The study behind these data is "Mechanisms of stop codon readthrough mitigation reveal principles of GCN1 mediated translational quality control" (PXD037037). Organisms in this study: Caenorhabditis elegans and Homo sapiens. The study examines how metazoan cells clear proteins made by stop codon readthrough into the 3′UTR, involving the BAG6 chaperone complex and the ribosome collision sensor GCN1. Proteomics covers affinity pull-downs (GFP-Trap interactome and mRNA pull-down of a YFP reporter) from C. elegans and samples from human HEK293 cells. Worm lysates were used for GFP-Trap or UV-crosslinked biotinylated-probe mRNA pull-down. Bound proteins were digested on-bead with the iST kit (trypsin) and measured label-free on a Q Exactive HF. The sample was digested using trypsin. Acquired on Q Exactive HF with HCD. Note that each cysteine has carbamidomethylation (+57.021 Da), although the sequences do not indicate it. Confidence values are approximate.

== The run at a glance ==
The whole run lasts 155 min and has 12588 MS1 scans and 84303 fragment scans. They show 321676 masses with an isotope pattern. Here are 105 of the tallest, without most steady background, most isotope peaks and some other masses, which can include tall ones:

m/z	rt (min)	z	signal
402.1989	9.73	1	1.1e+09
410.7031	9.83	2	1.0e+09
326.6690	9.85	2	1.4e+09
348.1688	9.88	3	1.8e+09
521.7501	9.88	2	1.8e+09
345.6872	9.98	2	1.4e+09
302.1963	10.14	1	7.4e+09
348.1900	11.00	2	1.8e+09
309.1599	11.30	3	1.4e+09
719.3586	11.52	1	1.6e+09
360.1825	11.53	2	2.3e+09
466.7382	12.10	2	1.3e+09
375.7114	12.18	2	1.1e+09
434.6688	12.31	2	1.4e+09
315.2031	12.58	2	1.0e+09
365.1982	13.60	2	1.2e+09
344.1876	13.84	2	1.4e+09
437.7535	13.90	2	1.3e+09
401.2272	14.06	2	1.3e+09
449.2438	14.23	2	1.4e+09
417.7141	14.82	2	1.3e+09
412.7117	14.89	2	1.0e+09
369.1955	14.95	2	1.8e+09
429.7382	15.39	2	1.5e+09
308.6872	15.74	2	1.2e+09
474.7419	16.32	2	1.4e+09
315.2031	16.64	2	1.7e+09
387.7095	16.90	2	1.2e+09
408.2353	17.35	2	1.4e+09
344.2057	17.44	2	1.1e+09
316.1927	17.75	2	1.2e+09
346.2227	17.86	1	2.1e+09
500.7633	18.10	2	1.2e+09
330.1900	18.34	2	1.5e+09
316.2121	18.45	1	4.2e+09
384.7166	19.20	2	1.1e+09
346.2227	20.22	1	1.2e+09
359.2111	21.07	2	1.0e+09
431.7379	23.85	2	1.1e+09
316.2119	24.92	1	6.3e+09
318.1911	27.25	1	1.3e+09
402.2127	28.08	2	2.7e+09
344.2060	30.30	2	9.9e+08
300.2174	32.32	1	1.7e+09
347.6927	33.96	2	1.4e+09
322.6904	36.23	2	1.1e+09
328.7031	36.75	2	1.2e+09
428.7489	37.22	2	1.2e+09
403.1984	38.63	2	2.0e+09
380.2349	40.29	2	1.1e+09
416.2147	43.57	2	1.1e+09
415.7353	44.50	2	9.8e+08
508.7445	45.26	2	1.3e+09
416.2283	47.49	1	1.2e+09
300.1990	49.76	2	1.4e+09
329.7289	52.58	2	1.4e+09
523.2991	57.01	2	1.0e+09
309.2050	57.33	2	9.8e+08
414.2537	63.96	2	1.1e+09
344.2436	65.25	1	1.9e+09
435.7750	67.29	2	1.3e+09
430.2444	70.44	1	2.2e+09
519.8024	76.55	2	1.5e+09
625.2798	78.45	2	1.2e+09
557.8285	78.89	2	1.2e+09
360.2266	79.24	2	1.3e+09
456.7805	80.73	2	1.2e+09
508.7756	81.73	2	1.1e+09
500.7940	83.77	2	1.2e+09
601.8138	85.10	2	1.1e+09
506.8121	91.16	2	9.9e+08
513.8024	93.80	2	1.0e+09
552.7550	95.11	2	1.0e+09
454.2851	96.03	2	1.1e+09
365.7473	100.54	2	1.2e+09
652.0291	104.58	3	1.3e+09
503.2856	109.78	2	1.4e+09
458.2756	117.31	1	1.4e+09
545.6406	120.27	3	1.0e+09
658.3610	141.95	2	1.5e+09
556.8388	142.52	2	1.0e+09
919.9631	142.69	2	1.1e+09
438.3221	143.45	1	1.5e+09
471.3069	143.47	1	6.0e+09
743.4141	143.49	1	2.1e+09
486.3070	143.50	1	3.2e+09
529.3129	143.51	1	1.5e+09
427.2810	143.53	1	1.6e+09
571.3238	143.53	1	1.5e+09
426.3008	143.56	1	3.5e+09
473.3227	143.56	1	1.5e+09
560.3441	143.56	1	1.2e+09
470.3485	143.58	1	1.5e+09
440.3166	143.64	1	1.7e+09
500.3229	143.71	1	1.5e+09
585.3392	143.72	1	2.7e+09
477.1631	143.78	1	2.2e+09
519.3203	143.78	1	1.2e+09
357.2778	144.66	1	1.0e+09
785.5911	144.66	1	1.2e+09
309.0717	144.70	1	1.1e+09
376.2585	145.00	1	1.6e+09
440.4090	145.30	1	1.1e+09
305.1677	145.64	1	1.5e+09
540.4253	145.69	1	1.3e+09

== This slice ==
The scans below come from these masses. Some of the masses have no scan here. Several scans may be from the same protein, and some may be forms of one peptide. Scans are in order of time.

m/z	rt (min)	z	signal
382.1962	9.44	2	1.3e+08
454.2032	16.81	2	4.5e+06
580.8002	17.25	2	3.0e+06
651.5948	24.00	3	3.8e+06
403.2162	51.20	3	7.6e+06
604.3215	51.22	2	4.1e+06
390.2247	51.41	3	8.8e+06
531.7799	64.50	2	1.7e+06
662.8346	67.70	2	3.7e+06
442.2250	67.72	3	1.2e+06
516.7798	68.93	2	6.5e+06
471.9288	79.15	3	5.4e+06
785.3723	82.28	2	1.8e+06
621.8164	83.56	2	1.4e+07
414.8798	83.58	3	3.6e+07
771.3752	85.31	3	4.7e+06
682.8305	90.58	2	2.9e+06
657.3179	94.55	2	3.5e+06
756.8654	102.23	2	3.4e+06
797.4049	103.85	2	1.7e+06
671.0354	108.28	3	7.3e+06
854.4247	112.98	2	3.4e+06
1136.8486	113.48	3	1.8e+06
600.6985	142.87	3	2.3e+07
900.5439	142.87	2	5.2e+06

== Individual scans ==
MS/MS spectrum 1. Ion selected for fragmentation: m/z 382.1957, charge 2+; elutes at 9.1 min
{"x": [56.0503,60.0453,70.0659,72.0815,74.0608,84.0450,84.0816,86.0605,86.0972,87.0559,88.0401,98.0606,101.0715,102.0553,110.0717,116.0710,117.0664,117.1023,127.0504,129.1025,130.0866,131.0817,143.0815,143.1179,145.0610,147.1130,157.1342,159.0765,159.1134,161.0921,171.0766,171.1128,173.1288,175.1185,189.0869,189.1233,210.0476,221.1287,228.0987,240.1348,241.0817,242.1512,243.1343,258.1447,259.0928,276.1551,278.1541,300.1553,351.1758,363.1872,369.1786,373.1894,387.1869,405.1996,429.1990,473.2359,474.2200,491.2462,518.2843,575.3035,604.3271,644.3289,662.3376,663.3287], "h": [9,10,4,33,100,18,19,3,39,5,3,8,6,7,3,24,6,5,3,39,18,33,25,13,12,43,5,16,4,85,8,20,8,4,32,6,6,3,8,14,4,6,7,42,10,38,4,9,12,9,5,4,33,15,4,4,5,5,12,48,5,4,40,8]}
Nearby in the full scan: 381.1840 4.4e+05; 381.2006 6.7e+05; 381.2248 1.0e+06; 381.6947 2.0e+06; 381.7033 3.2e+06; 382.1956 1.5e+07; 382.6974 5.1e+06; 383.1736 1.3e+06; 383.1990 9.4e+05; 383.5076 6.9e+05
Candidates: {"TSGLEEK": 0.99}
Source protein: Importin N-terminal domain-containing protein (imb-3, Q9N5V3)
Annotation: imm. S 60.0453, a1 74.0608, imm. E-H2O 84.0450, imm. K-NH3 84.0816, imm. L/I 86.0972, imm. E 102.0553, int. SG-CO 117.0664, int. SG-H2O 127.0504, y1-H2O 129.1025, y1-NH3 130.0866, int. GL-CO 143.1179, int. SG 145.0610, y1 147.1130, a2 161.0921, b2-H2O 171.0766, int. GL 171.1128, b2 189.0869, b3-H2O 228.0987, int. EE-H2O 241.0817, int. LE 243.1343, y2-H2O 258.1447, int. EE 259.0928, y2 276.1551, int. GLE 300.1553, prec-H2O 2+ 373.1894, y3-H2O 387.1869, y3 405.1996, int. GLEE 429.1990, y4 518.2843, y5 575.3035, y6-H2O 644.3289, y6 662.3376

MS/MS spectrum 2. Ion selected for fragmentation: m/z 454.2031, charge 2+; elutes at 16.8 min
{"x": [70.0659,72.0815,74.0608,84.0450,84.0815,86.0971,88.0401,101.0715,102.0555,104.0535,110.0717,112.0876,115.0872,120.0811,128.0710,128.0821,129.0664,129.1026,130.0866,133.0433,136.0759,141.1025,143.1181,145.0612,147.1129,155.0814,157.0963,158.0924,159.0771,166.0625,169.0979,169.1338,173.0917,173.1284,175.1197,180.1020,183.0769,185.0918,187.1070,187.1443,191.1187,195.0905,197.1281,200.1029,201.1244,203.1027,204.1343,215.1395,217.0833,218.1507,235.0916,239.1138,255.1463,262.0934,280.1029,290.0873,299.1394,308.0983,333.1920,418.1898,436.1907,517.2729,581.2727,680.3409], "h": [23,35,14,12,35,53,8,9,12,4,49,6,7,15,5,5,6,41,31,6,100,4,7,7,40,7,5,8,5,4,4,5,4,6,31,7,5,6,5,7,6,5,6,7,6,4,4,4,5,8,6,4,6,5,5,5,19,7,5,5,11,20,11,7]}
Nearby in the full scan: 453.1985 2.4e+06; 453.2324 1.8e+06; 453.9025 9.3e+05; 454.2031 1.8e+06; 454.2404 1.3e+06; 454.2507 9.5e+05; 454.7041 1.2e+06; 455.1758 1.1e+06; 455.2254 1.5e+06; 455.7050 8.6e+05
Candidates: {"YYTM[Oxidation]TGR": 0.90}
Source protein: DUF155 domain-containing protein (CELE_ZK1010.2, G5EEZ0)
Annotation: imm. T 74.0608, imm. M 104.0535, imm. R-NH3 112.0876, imm. Y 136.0759, y1-NH3 158.0924, y1 175.1197, a2 299.1394, y3 333.1920, y5-CH4SO 517.2729, y5 581.2727, y6-CH4SO 680.3409

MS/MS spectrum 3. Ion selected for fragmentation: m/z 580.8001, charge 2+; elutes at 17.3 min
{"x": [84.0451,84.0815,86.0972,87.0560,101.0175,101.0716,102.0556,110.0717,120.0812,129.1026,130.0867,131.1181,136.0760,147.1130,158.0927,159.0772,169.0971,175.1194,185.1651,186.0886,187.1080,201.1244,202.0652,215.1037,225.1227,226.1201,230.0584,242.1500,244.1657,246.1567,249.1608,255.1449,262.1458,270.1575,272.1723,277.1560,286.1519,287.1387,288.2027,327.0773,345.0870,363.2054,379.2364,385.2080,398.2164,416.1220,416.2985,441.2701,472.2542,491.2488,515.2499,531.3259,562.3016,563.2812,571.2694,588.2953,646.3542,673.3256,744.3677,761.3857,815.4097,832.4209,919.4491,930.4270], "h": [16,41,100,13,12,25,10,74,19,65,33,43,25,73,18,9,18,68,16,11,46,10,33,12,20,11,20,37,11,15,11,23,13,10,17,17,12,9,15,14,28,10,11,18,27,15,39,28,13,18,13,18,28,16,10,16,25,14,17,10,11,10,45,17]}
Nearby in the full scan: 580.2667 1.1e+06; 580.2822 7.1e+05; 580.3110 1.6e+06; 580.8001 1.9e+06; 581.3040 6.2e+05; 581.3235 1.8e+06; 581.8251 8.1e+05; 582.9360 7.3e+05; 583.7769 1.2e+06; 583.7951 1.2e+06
Candidates: {"LQSADN[Deamidated]DIRK": 0.99}
Source protein: Importin N-terminal domain-containing protein (imb-3, Q9N5V3)
Annotation: imm. Q-NH3 84.0451, imm. K-NH3 84.0815, imm. L/I 86.0972, imm. Q 101.0716, y1-H2O 129.1026, y1-NH3 130.0867, y1 147.1130, b2-NH3 225.1227, b2 242.1500, y3 416.2985, b5 515.2499, y4 531.3259, y5 646.3542, y6 761.3857, y7 832.4209, y8 919.4491

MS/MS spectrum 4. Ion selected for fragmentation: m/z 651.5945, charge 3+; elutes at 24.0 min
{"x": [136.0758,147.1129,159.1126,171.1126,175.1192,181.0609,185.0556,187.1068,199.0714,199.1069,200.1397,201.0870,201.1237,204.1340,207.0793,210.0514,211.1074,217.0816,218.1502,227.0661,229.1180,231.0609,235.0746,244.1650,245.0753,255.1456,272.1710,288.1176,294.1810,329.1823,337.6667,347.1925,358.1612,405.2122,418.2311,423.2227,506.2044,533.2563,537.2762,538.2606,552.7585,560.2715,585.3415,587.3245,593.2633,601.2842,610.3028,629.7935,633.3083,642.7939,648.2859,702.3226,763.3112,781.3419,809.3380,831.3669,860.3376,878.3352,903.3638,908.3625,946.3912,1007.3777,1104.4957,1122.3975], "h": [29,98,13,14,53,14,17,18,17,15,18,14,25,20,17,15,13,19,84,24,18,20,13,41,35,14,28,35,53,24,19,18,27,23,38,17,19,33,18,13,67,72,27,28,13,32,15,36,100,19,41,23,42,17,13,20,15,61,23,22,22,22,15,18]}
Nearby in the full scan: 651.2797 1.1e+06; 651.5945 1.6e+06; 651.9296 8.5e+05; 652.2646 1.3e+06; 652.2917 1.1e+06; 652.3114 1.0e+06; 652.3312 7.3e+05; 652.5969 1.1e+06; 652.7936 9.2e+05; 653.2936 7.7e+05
Candidates: {"M[Oxidation]SDRPVEDEDDDDAEAK": 0.99}
Source protein: Importin N-terminal domain-containing protein (imb-3, Q9N5V3)
Annotation: y1 147.1129, y2-H2O 200.1397, y2-NH3 201.1237, a2 207.0793, y2 218.1502, b2 235.0746, y3-H2O 329.1823, y3 347.1925, y4 418.2311, b4 506.2044, y5 533.2563, y6 648.2859, b6 702.3226, y7 763.3112, b7 831.3669, y8-H2O 860.3376, y8 878.3352, y16 2+ 903.3638, b8 946.3912, y9 1007.3777, y10 1122.3975

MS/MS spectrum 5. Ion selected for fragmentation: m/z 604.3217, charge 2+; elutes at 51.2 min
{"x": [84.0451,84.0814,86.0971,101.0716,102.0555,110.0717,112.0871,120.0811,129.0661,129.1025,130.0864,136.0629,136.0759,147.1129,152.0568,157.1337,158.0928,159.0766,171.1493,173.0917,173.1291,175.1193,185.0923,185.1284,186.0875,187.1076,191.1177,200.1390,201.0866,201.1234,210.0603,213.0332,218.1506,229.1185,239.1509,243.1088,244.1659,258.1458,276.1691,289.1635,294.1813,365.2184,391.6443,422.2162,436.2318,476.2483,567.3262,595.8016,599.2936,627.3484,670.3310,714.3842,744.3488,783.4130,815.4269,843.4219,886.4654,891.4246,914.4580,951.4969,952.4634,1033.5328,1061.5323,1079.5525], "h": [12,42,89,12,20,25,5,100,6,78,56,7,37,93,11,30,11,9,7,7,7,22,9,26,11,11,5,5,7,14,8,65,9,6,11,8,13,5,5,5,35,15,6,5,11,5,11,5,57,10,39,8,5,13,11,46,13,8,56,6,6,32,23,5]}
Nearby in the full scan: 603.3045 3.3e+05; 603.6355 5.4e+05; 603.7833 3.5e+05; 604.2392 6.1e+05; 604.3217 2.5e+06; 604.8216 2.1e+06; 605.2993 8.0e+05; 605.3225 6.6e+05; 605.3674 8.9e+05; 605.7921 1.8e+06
Candidates: {"VRLEESEAFK": 0.99}
Source protein: Uso1_p115_head domain-containing protein (uso-1, G5EGG0)
Annotation: imm. E-H2O 84.0451, imm. K-NH3 84.0814, imm. L/I 86.0971, imm. E 102.0555, imm. R-NH3 112.0871, imm. F 120.0811, y1-H2O 129.1025, y1-NH3 130.0864, y1 147.1129, int. EA-CO 173.0917, int. EA 201.0866, b2-NH3 239.1509, y2-H2O 276.1691, y2 294.1813, y3 365.2184, b7 2+ 422.2162, y4-H2O 476.2483, prec-NH3 2+ 595.8016, b5 627.3484, b6 714.3842, a7 815.4269, b7 843.4219, a8 886.4654, b8 914.4580, y8 952.4634, a9 1033.5328, b9 1061.5323

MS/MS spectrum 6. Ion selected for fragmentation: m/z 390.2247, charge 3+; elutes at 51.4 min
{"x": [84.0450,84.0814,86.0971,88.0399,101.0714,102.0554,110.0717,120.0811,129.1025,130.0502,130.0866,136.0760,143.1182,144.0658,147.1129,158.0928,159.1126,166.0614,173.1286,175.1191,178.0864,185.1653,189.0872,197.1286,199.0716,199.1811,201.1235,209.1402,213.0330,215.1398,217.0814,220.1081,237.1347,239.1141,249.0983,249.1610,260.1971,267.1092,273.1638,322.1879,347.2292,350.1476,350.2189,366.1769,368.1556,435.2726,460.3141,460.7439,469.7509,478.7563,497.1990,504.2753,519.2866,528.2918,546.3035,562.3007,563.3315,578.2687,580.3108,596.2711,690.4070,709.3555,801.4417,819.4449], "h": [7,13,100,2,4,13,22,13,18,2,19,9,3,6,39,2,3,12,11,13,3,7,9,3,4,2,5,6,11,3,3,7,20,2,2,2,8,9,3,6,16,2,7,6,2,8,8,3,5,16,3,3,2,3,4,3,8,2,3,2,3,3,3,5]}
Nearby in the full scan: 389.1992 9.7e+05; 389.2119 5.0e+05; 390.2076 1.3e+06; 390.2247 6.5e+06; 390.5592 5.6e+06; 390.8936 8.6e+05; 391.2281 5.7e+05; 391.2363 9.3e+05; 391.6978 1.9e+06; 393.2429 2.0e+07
Candidates: {"IVHETELSIK": 0.99}
Source protein: Importin N-terminal domain-containing protein (imb-3, Q9N5V3)
Annotation: imm. E-H2O 84.0450, imm. K-NH3 84.0814, imm. L/I 86.0971, imm. E 102.0554, imm. H 110.0717, y1-H2O 129.1025, y1-NH3 130.0866, y1 147.1129, int. LS-CO 173.1286, a2 185.1653, int. LS 201.1235, int. VH-CO 209.1402, int. VH 237.1347, int. HE-CO 239.1141, int. HE-H2O 249.0983, y2 260.1971, int. HE 267.1092, y3 347.2292, int. HET-H2O 350.1476, b3 350.2189, int. VHE 366.1769, int. HET 368.1556, y4 460.3141, y8-H2O 2+ 469.7509, y8 2+ 478.7563, int. HETE 497.1990, y9-H2O 2+ 519.2866, y9 2+ 528.2918, b5-H2O 562.3007, b5 580.3108, y6 690.4070, b6 709.3555, y7-H2O 801.4417, y7 819.4449

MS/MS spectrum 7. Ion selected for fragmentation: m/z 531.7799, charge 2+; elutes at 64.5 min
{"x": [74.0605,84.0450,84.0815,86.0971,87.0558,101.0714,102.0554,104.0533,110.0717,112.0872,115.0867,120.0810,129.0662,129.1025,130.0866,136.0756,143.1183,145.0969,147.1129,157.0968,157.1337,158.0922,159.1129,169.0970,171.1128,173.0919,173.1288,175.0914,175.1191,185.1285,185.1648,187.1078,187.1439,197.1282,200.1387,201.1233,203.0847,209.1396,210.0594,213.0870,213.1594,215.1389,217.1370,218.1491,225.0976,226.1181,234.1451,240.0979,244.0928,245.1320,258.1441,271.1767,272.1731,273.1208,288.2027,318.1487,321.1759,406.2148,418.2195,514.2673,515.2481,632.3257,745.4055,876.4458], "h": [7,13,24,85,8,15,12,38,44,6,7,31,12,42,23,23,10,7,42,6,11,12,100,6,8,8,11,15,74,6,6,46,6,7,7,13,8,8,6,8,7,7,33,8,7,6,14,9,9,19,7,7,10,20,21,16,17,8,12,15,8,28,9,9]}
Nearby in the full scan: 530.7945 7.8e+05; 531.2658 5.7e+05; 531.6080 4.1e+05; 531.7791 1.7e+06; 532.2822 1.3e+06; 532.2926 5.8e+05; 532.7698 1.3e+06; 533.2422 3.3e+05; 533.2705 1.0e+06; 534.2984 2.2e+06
Candidates: {"SVMIVPDSSK": 0.99}
Source protein: DUF155 domain-containing protein (CELE_ZK1010.2, G5EEZ0)
Annotation: imm. K-NH3 84.0815, imm. L/I 86.0971, imm. M 104.0533, y1-H2O 129.1025, y1-NH3 130.0866, y1 147.1129, a2 159.1129, b2-H2O 169.0970, b2 187.1078, y2 234.1451, b3 318.1487, y3 321.1759, y5-H2O 515.2481, y6 632.3257, y7 745.4055, y8 876.4458

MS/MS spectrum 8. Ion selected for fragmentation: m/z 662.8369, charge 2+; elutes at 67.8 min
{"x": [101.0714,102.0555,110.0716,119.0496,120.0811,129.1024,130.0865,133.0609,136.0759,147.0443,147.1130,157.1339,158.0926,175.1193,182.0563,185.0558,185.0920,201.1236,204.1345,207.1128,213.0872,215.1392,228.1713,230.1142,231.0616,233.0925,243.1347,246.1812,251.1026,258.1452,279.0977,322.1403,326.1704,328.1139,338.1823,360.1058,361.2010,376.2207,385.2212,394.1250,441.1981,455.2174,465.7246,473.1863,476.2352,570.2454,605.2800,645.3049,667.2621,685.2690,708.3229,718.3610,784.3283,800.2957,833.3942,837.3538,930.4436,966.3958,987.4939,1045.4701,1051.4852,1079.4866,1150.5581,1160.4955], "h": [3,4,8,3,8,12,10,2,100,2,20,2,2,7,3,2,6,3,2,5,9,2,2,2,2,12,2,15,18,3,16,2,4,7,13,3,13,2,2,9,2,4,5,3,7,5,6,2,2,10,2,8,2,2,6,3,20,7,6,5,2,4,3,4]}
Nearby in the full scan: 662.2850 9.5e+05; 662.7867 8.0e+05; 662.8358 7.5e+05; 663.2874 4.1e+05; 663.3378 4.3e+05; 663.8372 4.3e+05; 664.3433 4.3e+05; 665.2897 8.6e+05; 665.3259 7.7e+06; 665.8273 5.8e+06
Candidates: {"RLDYCEELVK": 0.95}
Source protein: DUF155 domain-containing protein (CELE_ZK1010.2, G5EEZ0)
Annotation: imm. E 102.0555, y1-H2O 129.1024, y1-NH3 130.0865, imm. Y 136.0759, y1 147.1130, y2-H2O 228.1713, y2 246.1812, b3 385.2212, b5 708.3229, b6 837.3538, b7 966.3958, a8 1051.4852, b8 1079.4866, y9-H2O 1150.5581
Another precursor seems to contribute: YDDPDLEDDVK/2 at m/z 662.29, with b2 279.0977, b3 394.1250, y4 476.2352, y5 605.2800, y6 718.3610, y7 833.3942, y8 930.4436, y9 1045.4701, y10 1160.4955

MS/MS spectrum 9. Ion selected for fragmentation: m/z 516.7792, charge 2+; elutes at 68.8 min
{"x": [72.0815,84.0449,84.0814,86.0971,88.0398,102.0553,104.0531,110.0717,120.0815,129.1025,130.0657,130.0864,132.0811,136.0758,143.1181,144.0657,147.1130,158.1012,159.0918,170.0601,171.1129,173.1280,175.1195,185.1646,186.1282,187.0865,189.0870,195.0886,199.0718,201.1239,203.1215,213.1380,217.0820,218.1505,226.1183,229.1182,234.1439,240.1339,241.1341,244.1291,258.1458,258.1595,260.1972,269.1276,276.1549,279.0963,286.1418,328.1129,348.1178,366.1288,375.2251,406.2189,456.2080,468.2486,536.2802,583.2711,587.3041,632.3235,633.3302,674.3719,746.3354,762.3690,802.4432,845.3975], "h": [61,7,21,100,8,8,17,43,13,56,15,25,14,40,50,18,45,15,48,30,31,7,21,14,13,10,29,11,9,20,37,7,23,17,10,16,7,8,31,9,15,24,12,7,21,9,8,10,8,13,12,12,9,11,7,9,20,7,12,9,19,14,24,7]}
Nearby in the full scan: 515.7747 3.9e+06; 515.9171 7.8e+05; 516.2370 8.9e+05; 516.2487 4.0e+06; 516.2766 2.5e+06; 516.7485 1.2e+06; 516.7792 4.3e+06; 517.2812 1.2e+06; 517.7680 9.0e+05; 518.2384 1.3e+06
Candidates: {"MVDNTIALR": 0.50}
Source protein: DUF155 domain-containing protein (CELE_ZK1010.2, G5EEZ0), if the peptide is right
Annotation: imm. V 72.0815, imm. L/I 86.0971, imm. D 88.0398, imm. M 104.0531, y1 175.1195, a2 203.1215, y7 802.4432

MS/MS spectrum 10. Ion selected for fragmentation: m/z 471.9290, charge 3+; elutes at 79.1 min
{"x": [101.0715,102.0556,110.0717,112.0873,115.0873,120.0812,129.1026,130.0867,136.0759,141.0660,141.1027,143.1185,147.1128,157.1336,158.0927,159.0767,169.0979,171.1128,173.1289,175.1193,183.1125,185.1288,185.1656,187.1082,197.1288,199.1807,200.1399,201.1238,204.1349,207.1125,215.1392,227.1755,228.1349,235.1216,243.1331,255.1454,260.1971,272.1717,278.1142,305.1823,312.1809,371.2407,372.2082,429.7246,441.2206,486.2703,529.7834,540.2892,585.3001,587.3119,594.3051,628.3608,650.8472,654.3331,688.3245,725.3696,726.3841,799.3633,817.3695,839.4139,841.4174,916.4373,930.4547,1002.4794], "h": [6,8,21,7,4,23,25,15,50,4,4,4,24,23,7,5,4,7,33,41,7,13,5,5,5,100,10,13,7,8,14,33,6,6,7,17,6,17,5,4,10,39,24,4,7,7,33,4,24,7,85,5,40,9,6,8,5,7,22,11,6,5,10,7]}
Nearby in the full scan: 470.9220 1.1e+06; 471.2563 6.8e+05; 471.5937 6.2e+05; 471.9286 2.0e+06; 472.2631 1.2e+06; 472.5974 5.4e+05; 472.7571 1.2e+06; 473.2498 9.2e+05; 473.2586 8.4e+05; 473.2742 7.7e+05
Candidates: {"LLESLDRTDVPR": 0.99}
Source protein: Importin N-terminal domain-containing protein (imb-3, Q9N5V3)
Annotation: imm. E 102.0556, imm. R-NH3 112.0873, y1-NH3 158.0927, int. SL-CO 173.1289, y1 175.1193, int. SL-H2O 183.1125, int. VP 197.1288, a2 199.1807, int. SL 201.1238, int. LE-CO 215.1392, b2 227.1755, y4-NH3 2+ 235.1216, int. LE 243.1331, y2-NH3 255.1454, y2 272.1717, y3 371.2407, y6 2+ 372.2082, y7 2+ 429.7246, y4 486.2703, y9 2+ 529.7834, y10-H2O 2+ 585.3001, y5 587.3119, y10 2+ 594.3051, y11 2+ 650.8472, y6-NH3 726.3841, y7-NH3 841.4174

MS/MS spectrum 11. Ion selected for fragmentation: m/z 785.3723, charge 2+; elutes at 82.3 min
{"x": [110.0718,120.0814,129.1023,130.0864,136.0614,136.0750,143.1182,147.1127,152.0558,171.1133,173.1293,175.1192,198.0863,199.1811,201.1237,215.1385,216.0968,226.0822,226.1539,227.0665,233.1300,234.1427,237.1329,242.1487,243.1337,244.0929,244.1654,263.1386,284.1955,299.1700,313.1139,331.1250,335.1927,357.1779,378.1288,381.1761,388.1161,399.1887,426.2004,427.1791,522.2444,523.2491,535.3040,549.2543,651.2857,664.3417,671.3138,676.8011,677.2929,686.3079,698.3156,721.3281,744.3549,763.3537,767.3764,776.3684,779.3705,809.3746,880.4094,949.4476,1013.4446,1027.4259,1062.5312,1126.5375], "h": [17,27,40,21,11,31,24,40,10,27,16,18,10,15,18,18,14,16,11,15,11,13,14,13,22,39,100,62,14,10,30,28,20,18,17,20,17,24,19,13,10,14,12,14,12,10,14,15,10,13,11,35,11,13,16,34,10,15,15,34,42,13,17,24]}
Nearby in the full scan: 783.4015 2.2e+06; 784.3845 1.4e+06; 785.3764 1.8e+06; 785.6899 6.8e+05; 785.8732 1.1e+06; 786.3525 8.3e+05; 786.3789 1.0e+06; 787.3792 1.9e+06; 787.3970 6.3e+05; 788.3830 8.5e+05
Candidates: {"QDSILSM[Oxidation]DESLTSK": 0.99}
Source protein: FERM domain-containing protein (frm-4, H2KYZ7)
Annotation: y1-H2O 129.1023, y1-NH3 130.0864, y1 147.1127, a2 216.0968, b2-H2O 226.0822, b2-NH3 227.0665, y2 234.1427, b2 244.0929, b3-H2O 313.1139, b3 331.1250, y3 335.1927, b4-H2O 426.2004, b4-NH3 427.1791, y5 535.3040, y6 664.3417, y13 2+ 721.3281, prec-H2O 2+ 776.3684, y7 779.3705, y9-CH4SO 949.4476, y9 1013.4446, y10-CH4SO 1062.5312, y10 1126.5375

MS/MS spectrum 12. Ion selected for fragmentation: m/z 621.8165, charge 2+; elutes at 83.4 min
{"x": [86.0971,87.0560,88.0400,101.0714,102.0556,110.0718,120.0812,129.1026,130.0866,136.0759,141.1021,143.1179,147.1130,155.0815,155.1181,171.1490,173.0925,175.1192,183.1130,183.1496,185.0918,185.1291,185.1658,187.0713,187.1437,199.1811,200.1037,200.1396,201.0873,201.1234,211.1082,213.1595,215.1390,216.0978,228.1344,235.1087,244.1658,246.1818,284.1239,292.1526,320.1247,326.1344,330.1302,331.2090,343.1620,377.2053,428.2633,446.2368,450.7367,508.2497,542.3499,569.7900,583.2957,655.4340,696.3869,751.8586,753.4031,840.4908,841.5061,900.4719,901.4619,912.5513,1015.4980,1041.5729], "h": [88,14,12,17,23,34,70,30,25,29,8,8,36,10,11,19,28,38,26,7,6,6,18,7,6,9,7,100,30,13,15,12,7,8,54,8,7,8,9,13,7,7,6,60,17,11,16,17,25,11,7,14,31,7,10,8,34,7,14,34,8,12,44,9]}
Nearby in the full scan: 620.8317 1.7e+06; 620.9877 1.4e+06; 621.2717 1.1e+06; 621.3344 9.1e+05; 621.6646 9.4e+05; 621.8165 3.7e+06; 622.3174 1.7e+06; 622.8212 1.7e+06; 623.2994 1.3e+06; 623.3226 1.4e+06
Candidates: {"NLDFGLHDGVR": 0.99}
Source protein: Importin N-terminal domain-containing protein (imb-3, Q9N5V3)
Annotation: imm. L/I 86.0971, a1 87.0560, imm. D 88.0400, imm. H 110.0718, imm. F 120.0812, y1 175.1192, a2 200.1396, b2-NH3 211.1082, b2 228.1344, y5 2+ 292.1526, int. DFG 320.1247, b3-NH3 326.1344, y3 331.2090, b3 343.1620, y7 2+ 377.2053, y4 446.2368, y8 2+ 450.7367, y9 2+ 508.2497, y5 583.2957, y6 696.3869, y7 753.4031, y8 900.4719, y9 1015.4980

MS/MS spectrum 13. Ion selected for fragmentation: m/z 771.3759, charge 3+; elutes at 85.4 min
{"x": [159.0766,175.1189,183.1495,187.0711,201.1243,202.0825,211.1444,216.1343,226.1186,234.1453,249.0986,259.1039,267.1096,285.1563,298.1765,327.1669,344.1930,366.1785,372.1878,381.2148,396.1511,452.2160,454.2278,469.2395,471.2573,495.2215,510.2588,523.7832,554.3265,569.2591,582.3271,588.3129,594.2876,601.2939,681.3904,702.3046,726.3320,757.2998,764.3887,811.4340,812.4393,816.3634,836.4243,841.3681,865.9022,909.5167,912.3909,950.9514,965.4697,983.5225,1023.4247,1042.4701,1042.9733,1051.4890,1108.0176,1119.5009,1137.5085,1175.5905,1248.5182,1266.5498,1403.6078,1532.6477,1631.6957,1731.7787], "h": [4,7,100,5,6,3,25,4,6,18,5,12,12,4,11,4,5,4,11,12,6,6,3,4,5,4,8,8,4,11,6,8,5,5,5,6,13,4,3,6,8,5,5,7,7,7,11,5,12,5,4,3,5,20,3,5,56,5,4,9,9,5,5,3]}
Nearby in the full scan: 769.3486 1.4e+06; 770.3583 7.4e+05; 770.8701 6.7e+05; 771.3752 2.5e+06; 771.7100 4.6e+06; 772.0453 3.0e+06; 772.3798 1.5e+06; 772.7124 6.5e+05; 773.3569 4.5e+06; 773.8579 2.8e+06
Candidates: {"PISNGIVVEHEPQADSEEFSK": 0.99}
Source protein: Uso1_p115_head domain-containing protein (uso-1, G5EGG0)
Annotation: int. AD-CO 159.0766, a2 183.1495, int. AD 187.0711, int. IS 201.1243, int. SN 202.0825, b2 211.1444, y2-H2O 216.1343, int. PQ 226.1186, y2 234.1453, int. EH-H2O 249.0986, int. SNG 259.1039, int. EH 267.1096, int. NGI 285.1563, b3 298.1765, int. VEH 366.1785, int. ISNG 372.1878, y3 381.2148, int. EHE 396.1511, b5-NH3 452.2160, b5 469.2395, int. VEHE 495.2215, y4 510.2588, b10 2+ 523.7832, a6 554.3265, y10 2+ 569.2591, b6 582.3271, b11 2+ 588.3129, b7 681.3904, y12 2+ 702.3046, y6 726.3320, y14 2+ 816.3634, y7 841.3681, y15 2+ 865.9022, b9 909.5167, y8 912.3909, y17 2+ 950.9514, y9-NH3 1023.4247, y19-H2O 2+ 1042.4701, y19-NH3 2+ 1042.9733, y19 2+ 1051.4890, y20 2+ 1108.0176, y10-H2O 1119.5009, y10 1137.5085, b11 1175.5905, y11-H2O 1248.5182, y11 1266.5498, y12 1403.6078, y13 1532.6477, y14 1631.6957

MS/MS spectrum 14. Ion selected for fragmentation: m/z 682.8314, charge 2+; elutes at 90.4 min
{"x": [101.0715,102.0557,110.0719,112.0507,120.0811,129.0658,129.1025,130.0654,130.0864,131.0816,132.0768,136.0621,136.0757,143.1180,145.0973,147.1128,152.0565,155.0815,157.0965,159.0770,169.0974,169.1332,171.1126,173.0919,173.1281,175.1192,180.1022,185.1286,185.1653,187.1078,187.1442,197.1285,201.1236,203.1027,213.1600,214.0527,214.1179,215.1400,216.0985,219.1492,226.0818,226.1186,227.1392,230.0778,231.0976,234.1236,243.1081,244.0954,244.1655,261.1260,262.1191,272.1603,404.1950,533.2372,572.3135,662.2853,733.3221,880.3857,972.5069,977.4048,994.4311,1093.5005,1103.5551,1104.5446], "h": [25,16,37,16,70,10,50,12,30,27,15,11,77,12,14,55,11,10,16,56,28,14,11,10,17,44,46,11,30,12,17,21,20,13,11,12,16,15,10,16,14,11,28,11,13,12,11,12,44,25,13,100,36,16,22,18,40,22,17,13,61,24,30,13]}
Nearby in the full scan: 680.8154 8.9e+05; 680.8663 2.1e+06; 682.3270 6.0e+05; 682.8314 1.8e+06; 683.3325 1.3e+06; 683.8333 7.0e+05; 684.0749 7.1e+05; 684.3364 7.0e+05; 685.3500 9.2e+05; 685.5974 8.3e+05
Candidates: {"SALVNFAEECPK": 0.99}
Source protein: Importin N-terminal domain-containing protein (imb-3, Q9N5V3)
Annotation: imm. E 102.0557, imm. F 120.0811, y1-H2O 129.1025, y1-NH3 130.0864, a2 131.0816, y1 147.1128, b2 159.0770, int. AL 185.1286, int. LV-CO 185.1653, int. LV 213.1600, int. VN 214.1179, y2-NH3 227.1392, int. NF-CO 234.1236, y2 244.1655, int. NF 262.1191, b3 272.1603, y3 404.1950, y4 533.2372, y5 662.2853, y6 733.3221, y7 880.3857, y8-NH3 977.4048, y8 994.4311, y9 1093.5005

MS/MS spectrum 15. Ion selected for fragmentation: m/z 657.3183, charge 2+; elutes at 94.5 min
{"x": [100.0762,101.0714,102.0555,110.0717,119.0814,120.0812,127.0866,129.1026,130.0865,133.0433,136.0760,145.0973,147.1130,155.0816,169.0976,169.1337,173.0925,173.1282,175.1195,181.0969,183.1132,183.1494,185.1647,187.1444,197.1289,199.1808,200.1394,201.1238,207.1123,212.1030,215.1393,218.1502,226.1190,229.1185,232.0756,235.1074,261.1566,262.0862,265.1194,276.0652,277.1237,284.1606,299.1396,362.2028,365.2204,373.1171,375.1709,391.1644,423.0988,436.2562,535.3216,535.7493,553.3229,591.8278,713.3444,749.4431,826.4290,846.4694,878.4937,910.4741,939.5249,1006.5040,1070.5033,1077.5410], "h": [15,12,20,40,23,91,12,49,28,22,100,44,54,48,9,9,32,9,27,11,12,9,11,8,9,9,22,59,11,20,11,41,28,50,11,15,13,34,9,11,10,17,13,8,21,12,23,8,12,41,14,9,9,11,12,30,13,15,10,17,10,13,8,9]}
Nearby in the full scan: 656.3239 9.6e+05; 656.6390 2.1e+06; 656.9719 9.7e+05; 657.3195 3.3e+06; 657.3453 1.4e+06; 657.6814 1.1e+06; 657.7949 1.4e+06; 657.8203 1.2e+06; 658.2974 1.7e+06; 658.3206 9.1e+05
Candidates: {"ATACDM[Oxidation]LVAFAK": 0.99}
Source protein: Importin N-terminal domain-containing protein (imb-3, Q9N5V3)
Annotation: imm. F 120.0812, y1-H2O 129.1026, y1-NH3 130.0865, imm. C(cam) 133.0433, a2 145.0973, y1 147.1130, b2-H2O 155.0816, b2 173.0925, y2-H2O 200.1394, y2-NH3 201.1238, y2 218.1502, b3-H2O 226.1190, y3 365.2204, int. CDM[Oxidation] 423.0988, y4 436.2562, y5 535.3216, y9 2+ 535.7493, y8-CH4SO 846.4694, y8 910.4741, y9-CH4SO 1006.5040, y9 1070.5033, y10-CH4SO 1077.5410
Another precursor seems to contribute: TCLLISYTTNK/2 at m/z 657.34, with y2 261.1566, b2 262.0862, y3 362.2028, b3 375.1709, y6 713.3444, y7 826.4290

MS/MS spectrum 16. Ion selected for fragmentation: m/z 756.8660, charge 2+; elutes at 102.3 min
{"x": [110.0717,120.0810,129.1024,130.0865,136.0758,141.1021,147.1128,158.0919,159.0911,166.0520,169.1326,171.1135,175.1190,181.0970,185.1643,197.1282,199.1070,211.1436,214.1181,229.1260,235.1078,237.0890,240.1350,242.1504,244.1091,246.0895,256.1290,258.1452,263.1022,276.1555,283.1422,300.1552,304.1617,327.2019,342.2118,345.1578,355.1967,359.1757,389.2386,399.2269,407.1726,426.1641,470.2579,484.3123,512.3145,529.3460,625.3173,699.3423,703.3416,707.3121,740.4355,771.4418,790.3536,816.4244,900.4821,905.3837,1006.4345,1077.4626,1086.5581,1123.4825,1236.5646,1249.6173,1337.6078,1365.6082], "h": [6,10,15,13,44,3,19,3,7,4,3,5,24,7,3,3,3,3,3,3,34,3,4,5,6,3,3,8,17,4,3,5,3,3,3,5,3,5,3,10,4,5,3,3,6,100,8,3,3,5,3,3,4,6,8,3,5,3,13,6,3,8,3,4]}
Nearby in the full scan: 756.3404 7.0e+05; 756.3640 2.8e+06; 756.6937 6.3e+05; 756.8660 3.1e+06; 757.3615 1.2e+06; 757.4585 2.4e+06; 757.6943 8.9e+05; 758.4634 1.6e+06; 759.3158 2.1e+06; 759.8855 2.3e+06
Candidates: {"DFYWERPELEK via the M+1 peak": 0.99}
Source protein: DUF155 domain-containing protein (CELE_ZK1010.2, G5EEZ0)
Annotation: imm. F 120.0810, y1-H2O 129.1024, y1-NH3 130.0865, imm. Y 136.0758, y1 147.1128, imm. W 159.0911, a2 235.1078, y2-H2O 258.1452, b2 263.1022, y2 276.1555, y3 389.2386, b3 426.1641, y9 2+ 625.3173, y6 771.4418, y7 900.4821, y8 1086.5581, b8 1123.4825, b9 1236.5646, y9 1249.6173, a10 1337.6078, b10 1365.6082

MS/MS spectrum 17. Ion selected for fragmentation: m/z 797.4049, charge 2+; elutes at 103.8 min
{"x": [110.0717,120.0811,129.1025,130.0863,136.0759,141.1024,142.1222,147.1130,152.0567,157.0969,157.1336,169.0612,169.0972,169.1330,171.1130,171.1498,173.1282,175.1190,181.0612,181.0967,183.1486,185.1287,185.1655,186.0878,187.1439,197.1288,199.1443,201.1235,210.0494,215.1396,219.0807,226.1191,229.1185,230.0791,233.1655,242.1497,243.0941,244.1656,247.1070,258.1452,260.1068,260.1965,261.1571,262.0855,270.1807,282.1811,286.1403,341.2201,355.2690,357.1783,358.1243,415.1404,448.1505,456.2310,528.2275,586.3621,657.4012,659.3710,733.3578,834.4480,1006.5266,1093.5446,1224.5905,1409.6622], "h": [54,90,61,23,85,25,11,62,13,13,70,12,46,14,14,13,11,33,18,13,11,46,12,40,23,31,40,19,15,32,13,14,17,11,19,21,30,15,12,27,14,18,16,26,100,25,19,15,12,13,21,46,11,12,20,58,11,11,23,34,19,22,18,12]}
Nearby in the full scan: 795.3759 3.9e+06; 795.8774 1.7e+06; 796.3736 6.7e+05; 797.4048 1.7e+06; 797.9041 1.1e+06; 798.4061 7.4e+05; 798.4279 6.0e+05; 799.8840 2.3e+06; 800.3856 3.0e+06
Candidates: {"AIGQMSSDFAPTLQK": 0.99}
Source protein: Importin N-terminal domain-containing protein (imb-3, Q9N5V3)
Annotation: imm. F 120.0811, y1-H2O 129.1025, y1-NH3 130.0863, y1 147.1130, a2 157.1336, b2 185.1287, b3 242.1497, y2-NH3 258.1452, y5 586.3621, y6 657.4012, y9 1006.5266, y10 1093.5446, y11 1224.5905, y13 1409.6622

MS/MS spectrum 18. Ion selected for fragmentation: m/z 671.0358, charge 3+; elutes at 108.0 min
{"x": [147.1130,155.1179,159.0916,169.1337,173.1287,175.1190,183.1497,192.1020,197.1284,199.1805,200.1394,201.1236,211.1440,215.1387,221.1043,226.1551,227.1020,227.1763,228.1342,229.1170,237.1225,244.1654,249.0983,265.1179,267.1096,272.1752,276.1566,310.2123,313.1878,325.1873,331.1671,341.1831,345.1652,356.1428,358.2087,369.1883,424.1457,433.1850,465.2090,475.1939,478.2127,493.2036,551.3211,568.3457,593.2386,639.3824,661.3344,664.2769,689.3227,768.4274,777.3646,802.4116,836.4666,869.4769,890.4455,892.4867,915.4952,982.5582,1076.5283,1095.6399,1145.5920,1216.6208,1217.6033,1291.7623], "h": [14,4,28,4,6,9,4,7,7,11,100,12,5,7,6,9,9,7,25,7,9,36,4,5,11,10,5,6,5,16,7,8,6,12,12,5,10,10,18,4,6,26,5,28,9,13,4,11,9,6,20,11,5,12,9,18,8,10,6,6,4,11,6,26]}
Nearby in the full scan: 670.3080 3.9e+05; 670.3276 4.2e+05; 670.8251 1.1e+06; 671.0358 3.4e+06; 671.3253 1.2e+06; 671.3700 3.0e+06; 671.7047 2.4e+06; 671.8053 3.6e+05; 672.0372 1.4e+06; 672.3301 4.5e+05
Candidates: unknown
Seems to contain ions of: YTWILADSDEK/2 at m/z 670.82, with y1 147.1130, b2 265.1179, y2 276.1566, y4 478.2127, y5 593.2386, y6 664.2769, y7 777.3646, y8 890.4455, y9 1076.5283

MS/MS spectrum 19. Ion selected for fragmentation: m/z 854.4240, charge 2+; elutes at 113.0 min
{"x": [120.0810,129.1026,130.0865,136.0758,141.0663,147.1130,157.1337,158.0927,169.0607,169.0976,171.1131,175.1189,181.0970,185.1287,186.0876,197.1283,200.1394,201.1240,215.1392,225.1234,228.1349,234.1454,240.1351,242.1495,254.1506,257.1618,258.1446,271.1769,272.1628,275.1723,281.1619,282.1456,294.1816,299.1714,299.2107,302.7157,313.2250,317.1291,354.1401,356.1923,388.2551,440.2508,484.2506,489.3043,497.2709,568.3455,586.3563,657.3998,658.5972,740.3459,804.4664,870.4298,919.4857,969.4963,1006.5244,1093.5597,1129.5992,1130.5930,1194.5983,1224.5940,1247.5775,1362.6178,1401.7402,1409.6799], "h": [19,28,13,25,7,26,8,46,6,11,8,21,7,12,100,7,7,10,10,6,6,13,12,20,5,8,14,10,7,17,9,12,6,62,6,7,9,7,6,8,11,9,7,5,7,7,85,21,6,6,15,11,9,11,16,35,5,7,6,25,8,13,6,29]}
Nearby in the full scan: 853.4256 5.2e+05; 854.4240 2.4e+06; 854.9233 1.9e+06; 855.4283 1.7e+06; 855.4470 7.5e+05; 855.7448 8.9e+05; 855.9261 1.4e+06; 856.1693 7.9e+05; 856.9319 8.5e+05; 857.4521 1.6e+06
Compared with scan 17, this peptide measures about 114.04 Da heavier. Recurring here: scan 17's y1, y5, y6, y9, y10, y11 and y13. Shifted by that mass: that scan's b2 to 299.1714 (b3 here), b3 to 356.1923 (b4 here).
Candidates: {"NAIGQMSSDFAPTLQK": 0.99}
Source protein: Importin N-terminal domain-containing protein (imb-3, Q9N5V3)
Annotation: imm. F 120.0810, y1-H2O 129.1026, y1-NH3 130.0865, y1 147.1130, int. AI-CO 157.1337, a2 158.0927, b2-NH3 169.0607, int. AP 169.0976, int. IG 171.1131, int. AI 185.1287, b2 186.0876, int. TL-H2O 197.1283, int. TL 215.1392, int. LQ 242.1495, y2-H2O 257.1618, y2-NH3 258.1446, a3 271.1769, y2 275.1723, b3-H2O 281.1619, b3-NH3 282.1456, b3 299.1714, int. GQM 317.1291, b4 356.1923, y3 388.2551, int. PTLQ 440.2508, b5 484.2506, y4 489.3043, y5-H2O 568.3455, y5 586.3563, y6 657.3998, y7 804.4664, y8 919.4857, y9 1006.5244, y10 1093.5597, y11 1224.5940, y13 1409.6799

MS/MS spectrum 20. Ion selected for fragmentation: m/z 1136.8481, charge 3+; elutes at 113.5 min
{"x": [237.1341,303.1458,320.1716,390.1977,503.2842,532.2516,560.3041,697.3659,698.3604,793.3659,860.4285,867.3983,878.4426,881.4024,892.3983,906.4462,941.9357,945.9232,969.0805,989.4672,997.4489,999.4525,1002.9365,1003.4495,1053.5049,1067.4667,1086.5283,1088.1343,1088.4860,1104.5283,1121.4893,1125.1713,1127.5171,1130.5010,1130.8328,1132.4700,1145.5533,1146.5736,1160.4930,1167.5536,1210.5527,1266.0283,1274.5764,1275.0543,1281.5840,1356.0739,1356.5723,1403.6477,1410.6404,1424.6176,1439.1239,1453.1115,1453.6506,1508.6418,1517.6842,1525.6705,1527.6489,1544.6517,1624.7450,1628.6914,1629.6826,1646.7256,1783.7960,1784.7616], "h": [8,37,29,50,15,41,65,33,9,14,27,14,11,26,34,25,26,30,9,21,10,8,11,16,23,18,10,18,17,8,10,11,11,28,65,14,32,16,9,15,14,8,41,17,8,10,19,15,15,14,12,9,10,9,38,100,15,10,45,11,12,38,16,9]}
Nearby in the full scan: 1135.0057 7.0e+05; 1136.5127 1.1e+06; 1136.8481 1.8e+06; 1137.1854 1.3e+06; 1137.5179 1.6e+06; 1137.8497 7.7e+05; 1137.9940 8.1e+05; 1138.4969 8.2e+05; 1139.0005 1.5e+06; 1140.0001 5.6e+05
Candidates: {"YRPDFNIFNNEDVHENEEGVEYHGIGGEK via the M+1 peak": 0.99}
Source protein: Importin N-terminal domain-containing protein (imb-3, Q9N5V3)
Annotation: int. VH 237.1341, b2-NH3 303.1458, b2 320.1716, y4 390.1977, y5 503.2842, b4 532.2516, y6 560.3041, y7 697.3659, b6 793.3659, y8 860.4285, b14 2+ 881.4024, y16 2+ 892.3983, b7 906.4462, y17 2+ 941.9357, b15 2+ 945.9232, y9 989.4672, y18 2+ 999.4525, b16 2+ 1002.9365, b8 1053.5049, b17 2+ 1067.4667, prec-H2O 3+ 1130.5010, prec-NH3 3+ 1130.8328, y11 1145.5533, b19 2+ 1160.4930, b9 1167.5536, b21-NH3 2+ 1266.0283, y12 1274.5764, b10 1281.5840, b22 2+ 1356.0739, y24-NH3 2+ 1356.5723, y13 1403.6477, b11 1410.6404, b23 2+ 1424.6176, b24 2+ 1453.1115, b12-NH3 1508.6418, y14 1517.6842, b12 1525.6705, y27 2+ 1544.6517, b13 1624.7450, y15-H2O 1628.6914, y15-NH3 1629.6826, y15 1646.7256, y16 1783.7960

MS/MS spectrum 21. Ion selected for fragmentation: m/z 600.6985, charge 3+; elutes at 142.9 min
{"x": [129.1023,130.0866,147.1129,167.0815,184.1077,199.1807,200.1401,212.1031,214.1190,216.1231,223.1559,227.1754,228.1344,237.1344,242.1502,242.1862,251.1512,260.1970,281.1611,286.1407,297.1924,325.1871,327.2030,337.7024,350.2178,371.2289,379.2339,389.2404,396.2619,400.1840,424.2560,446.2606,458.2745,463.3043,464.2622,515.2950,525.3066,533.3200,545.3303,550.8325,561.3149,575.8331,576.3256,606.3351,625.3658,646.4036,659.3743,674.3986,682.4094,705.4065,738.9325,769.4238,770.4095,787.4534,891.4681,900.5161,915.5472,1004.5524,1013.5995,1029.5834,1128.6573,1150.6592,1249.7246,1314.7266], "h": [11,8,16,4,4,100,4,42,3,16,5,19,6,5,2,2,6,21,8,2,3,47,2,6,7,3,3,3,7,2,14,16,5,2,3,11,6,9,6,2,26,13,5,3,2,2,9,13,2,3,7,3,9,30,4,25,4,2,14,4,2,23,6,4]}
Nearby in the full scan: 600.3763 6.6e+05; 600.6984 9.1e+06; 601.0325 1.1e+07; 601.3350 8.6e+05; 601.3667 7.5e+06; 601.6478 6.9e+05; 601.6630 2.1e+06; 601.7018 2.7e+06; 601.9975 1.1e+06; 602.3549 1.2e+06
Candidates: {"LIPNLVHILQNVGELK": 0.99}
Source protein: Importin N-terminal domain-containing protein (imb-3, Q9N5V3)
Annotation: y1-H2O 129.1023, y1-NH3 130.0866, y1 147.1129, int. PN-CO 184.1077, a2 199.1807, int. NL-CO 200.1401, int. PN 212.1031, int. NV 214.1190, int. HI-CO 223.1559, b2 227.1754, int. NL 228.1344, int. VH 237.1344, int. LQ 242.1502, y2-H2O 242.1862, int. HI 251.1512, y2 260.1970, int. VGE 286.1407, int. IPN 325.1871, int. NLV 327.2030, int. LVH 350.2178, y3-H2O 371.2289, y3 389.2404, int. NVGE 400.1840, int. PNLV 424.2560, y4 446.2606, int. LVHI 463.3043, int. NLVH 464.2622, y14 3+ 525.3066, y5 545.3303, int. PNLVH 561.3149, y10 2+ 575.8331, y11 2+ 625.3658, y6 659.3743, int. PNLVHI 674.3986, y13 2+ 738.9325, y7-H2O 769.4238, y7-NH3 770.4095, y14 2+ 787.4534, y8 900.5161, y9 1013.5995, y10 1150.6592, y11 1249.7246

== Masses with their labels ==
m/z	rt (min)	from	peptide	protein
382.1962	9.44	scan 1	TSGLEEK	imb-3
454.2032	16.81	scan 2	YYTM[Oxidation]TGR	DUF155 domain-containing protein (G5EEZ0)
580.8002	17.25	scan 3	LQSADN[Deamidated]DIRK	imb-3
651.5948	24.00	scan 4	M[Oxidation]SDRPVEDEDDDDAEAK	imb-3
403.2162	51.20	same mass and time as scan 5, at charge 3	VRLEESEAFK	uso-1
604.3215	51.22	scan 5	VRLEESEAFK	uso-1
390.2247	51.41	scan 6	IVHETELSIK	imb-3
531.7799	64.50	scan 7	SVMIVPDSSK	DUF155 domain-containing protein (G5EEZ0)
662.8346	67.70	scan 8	RLDYCEELVK	DUF155 domain-containing protein (G5EEZ0)
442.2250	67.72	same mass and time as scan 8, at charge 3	RLDYCEELVK	DUF155 domain-containing protein (G5EEZ0)
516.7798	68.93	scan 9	MVDNTIALR (only a guess)	DUF155 domain-containing protein (G5EEZ0), if the peptide is right
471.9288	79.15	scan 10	LLESLDRTDVPR	imb-3
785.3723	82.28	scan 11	QDSILSM[Oxidation]DESLTSK	frm-4
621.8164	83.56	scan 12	NLDFGLHDGVR	imb-3
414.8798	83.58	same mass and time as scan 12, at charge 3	NLDFGLHDGVR	imb-3
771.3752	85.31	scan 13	PISNGIVVEHEPQADSEEFSK	uso-1
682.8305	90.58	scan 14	SALVNFAEECPK	imb-3
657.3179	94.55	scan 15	ATACDM[Oxidation]LVAFAK	imb-3
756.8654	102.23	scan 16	DFYWERPELEK via the M+1 peak	DUF155 domain-containing protein (G5EEZ0)
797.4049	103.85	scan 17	AIGQMSSDFAPTLQK	imb-3
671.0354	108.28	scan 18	unassigned	-
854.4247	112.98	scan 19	NAIGQMSSDFAPTLQK	imb-3
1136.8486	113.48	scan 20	YRPDFNIFNNEDVHENEEGVEYHGIGGEK via the M+1 peak	imb-3
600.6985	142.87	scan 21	LIPNLVHILQNVGELK	imb-3
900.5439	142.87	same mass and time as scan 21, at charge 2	LIPNLVHILQNVGELK	imb-3

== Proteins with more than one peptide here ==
- Scans 1, 3, 4, 6, 10, 12, 14, 15, 17, 19, 20 and 21: 12 peptides of Importin N-terminal domain-containing protein (imb-3, Q9N5V3). These scans cover residues 13-22, 92-101, 418-433, 443-454, 461-472, 531-546, 628-656, 662-680, 700-710 and 798-814 of its 1092 residues.
- Scans 2, 7, 8 and 16: 4 peptides of DUF155 domain-containing protein (CELE_ZK1010.2, G5EEZ0). These scans cover residues 276-293, 307-316 and 356-365 of its 374 residues. Scan 9 may belong here too.
- Scans 5 and 13: 2 peptides of Uso1_p115_head domain-containing protein (uso-1, G5EGG0). These scans cover residues 760-769 and 882-902 of its 941 residues.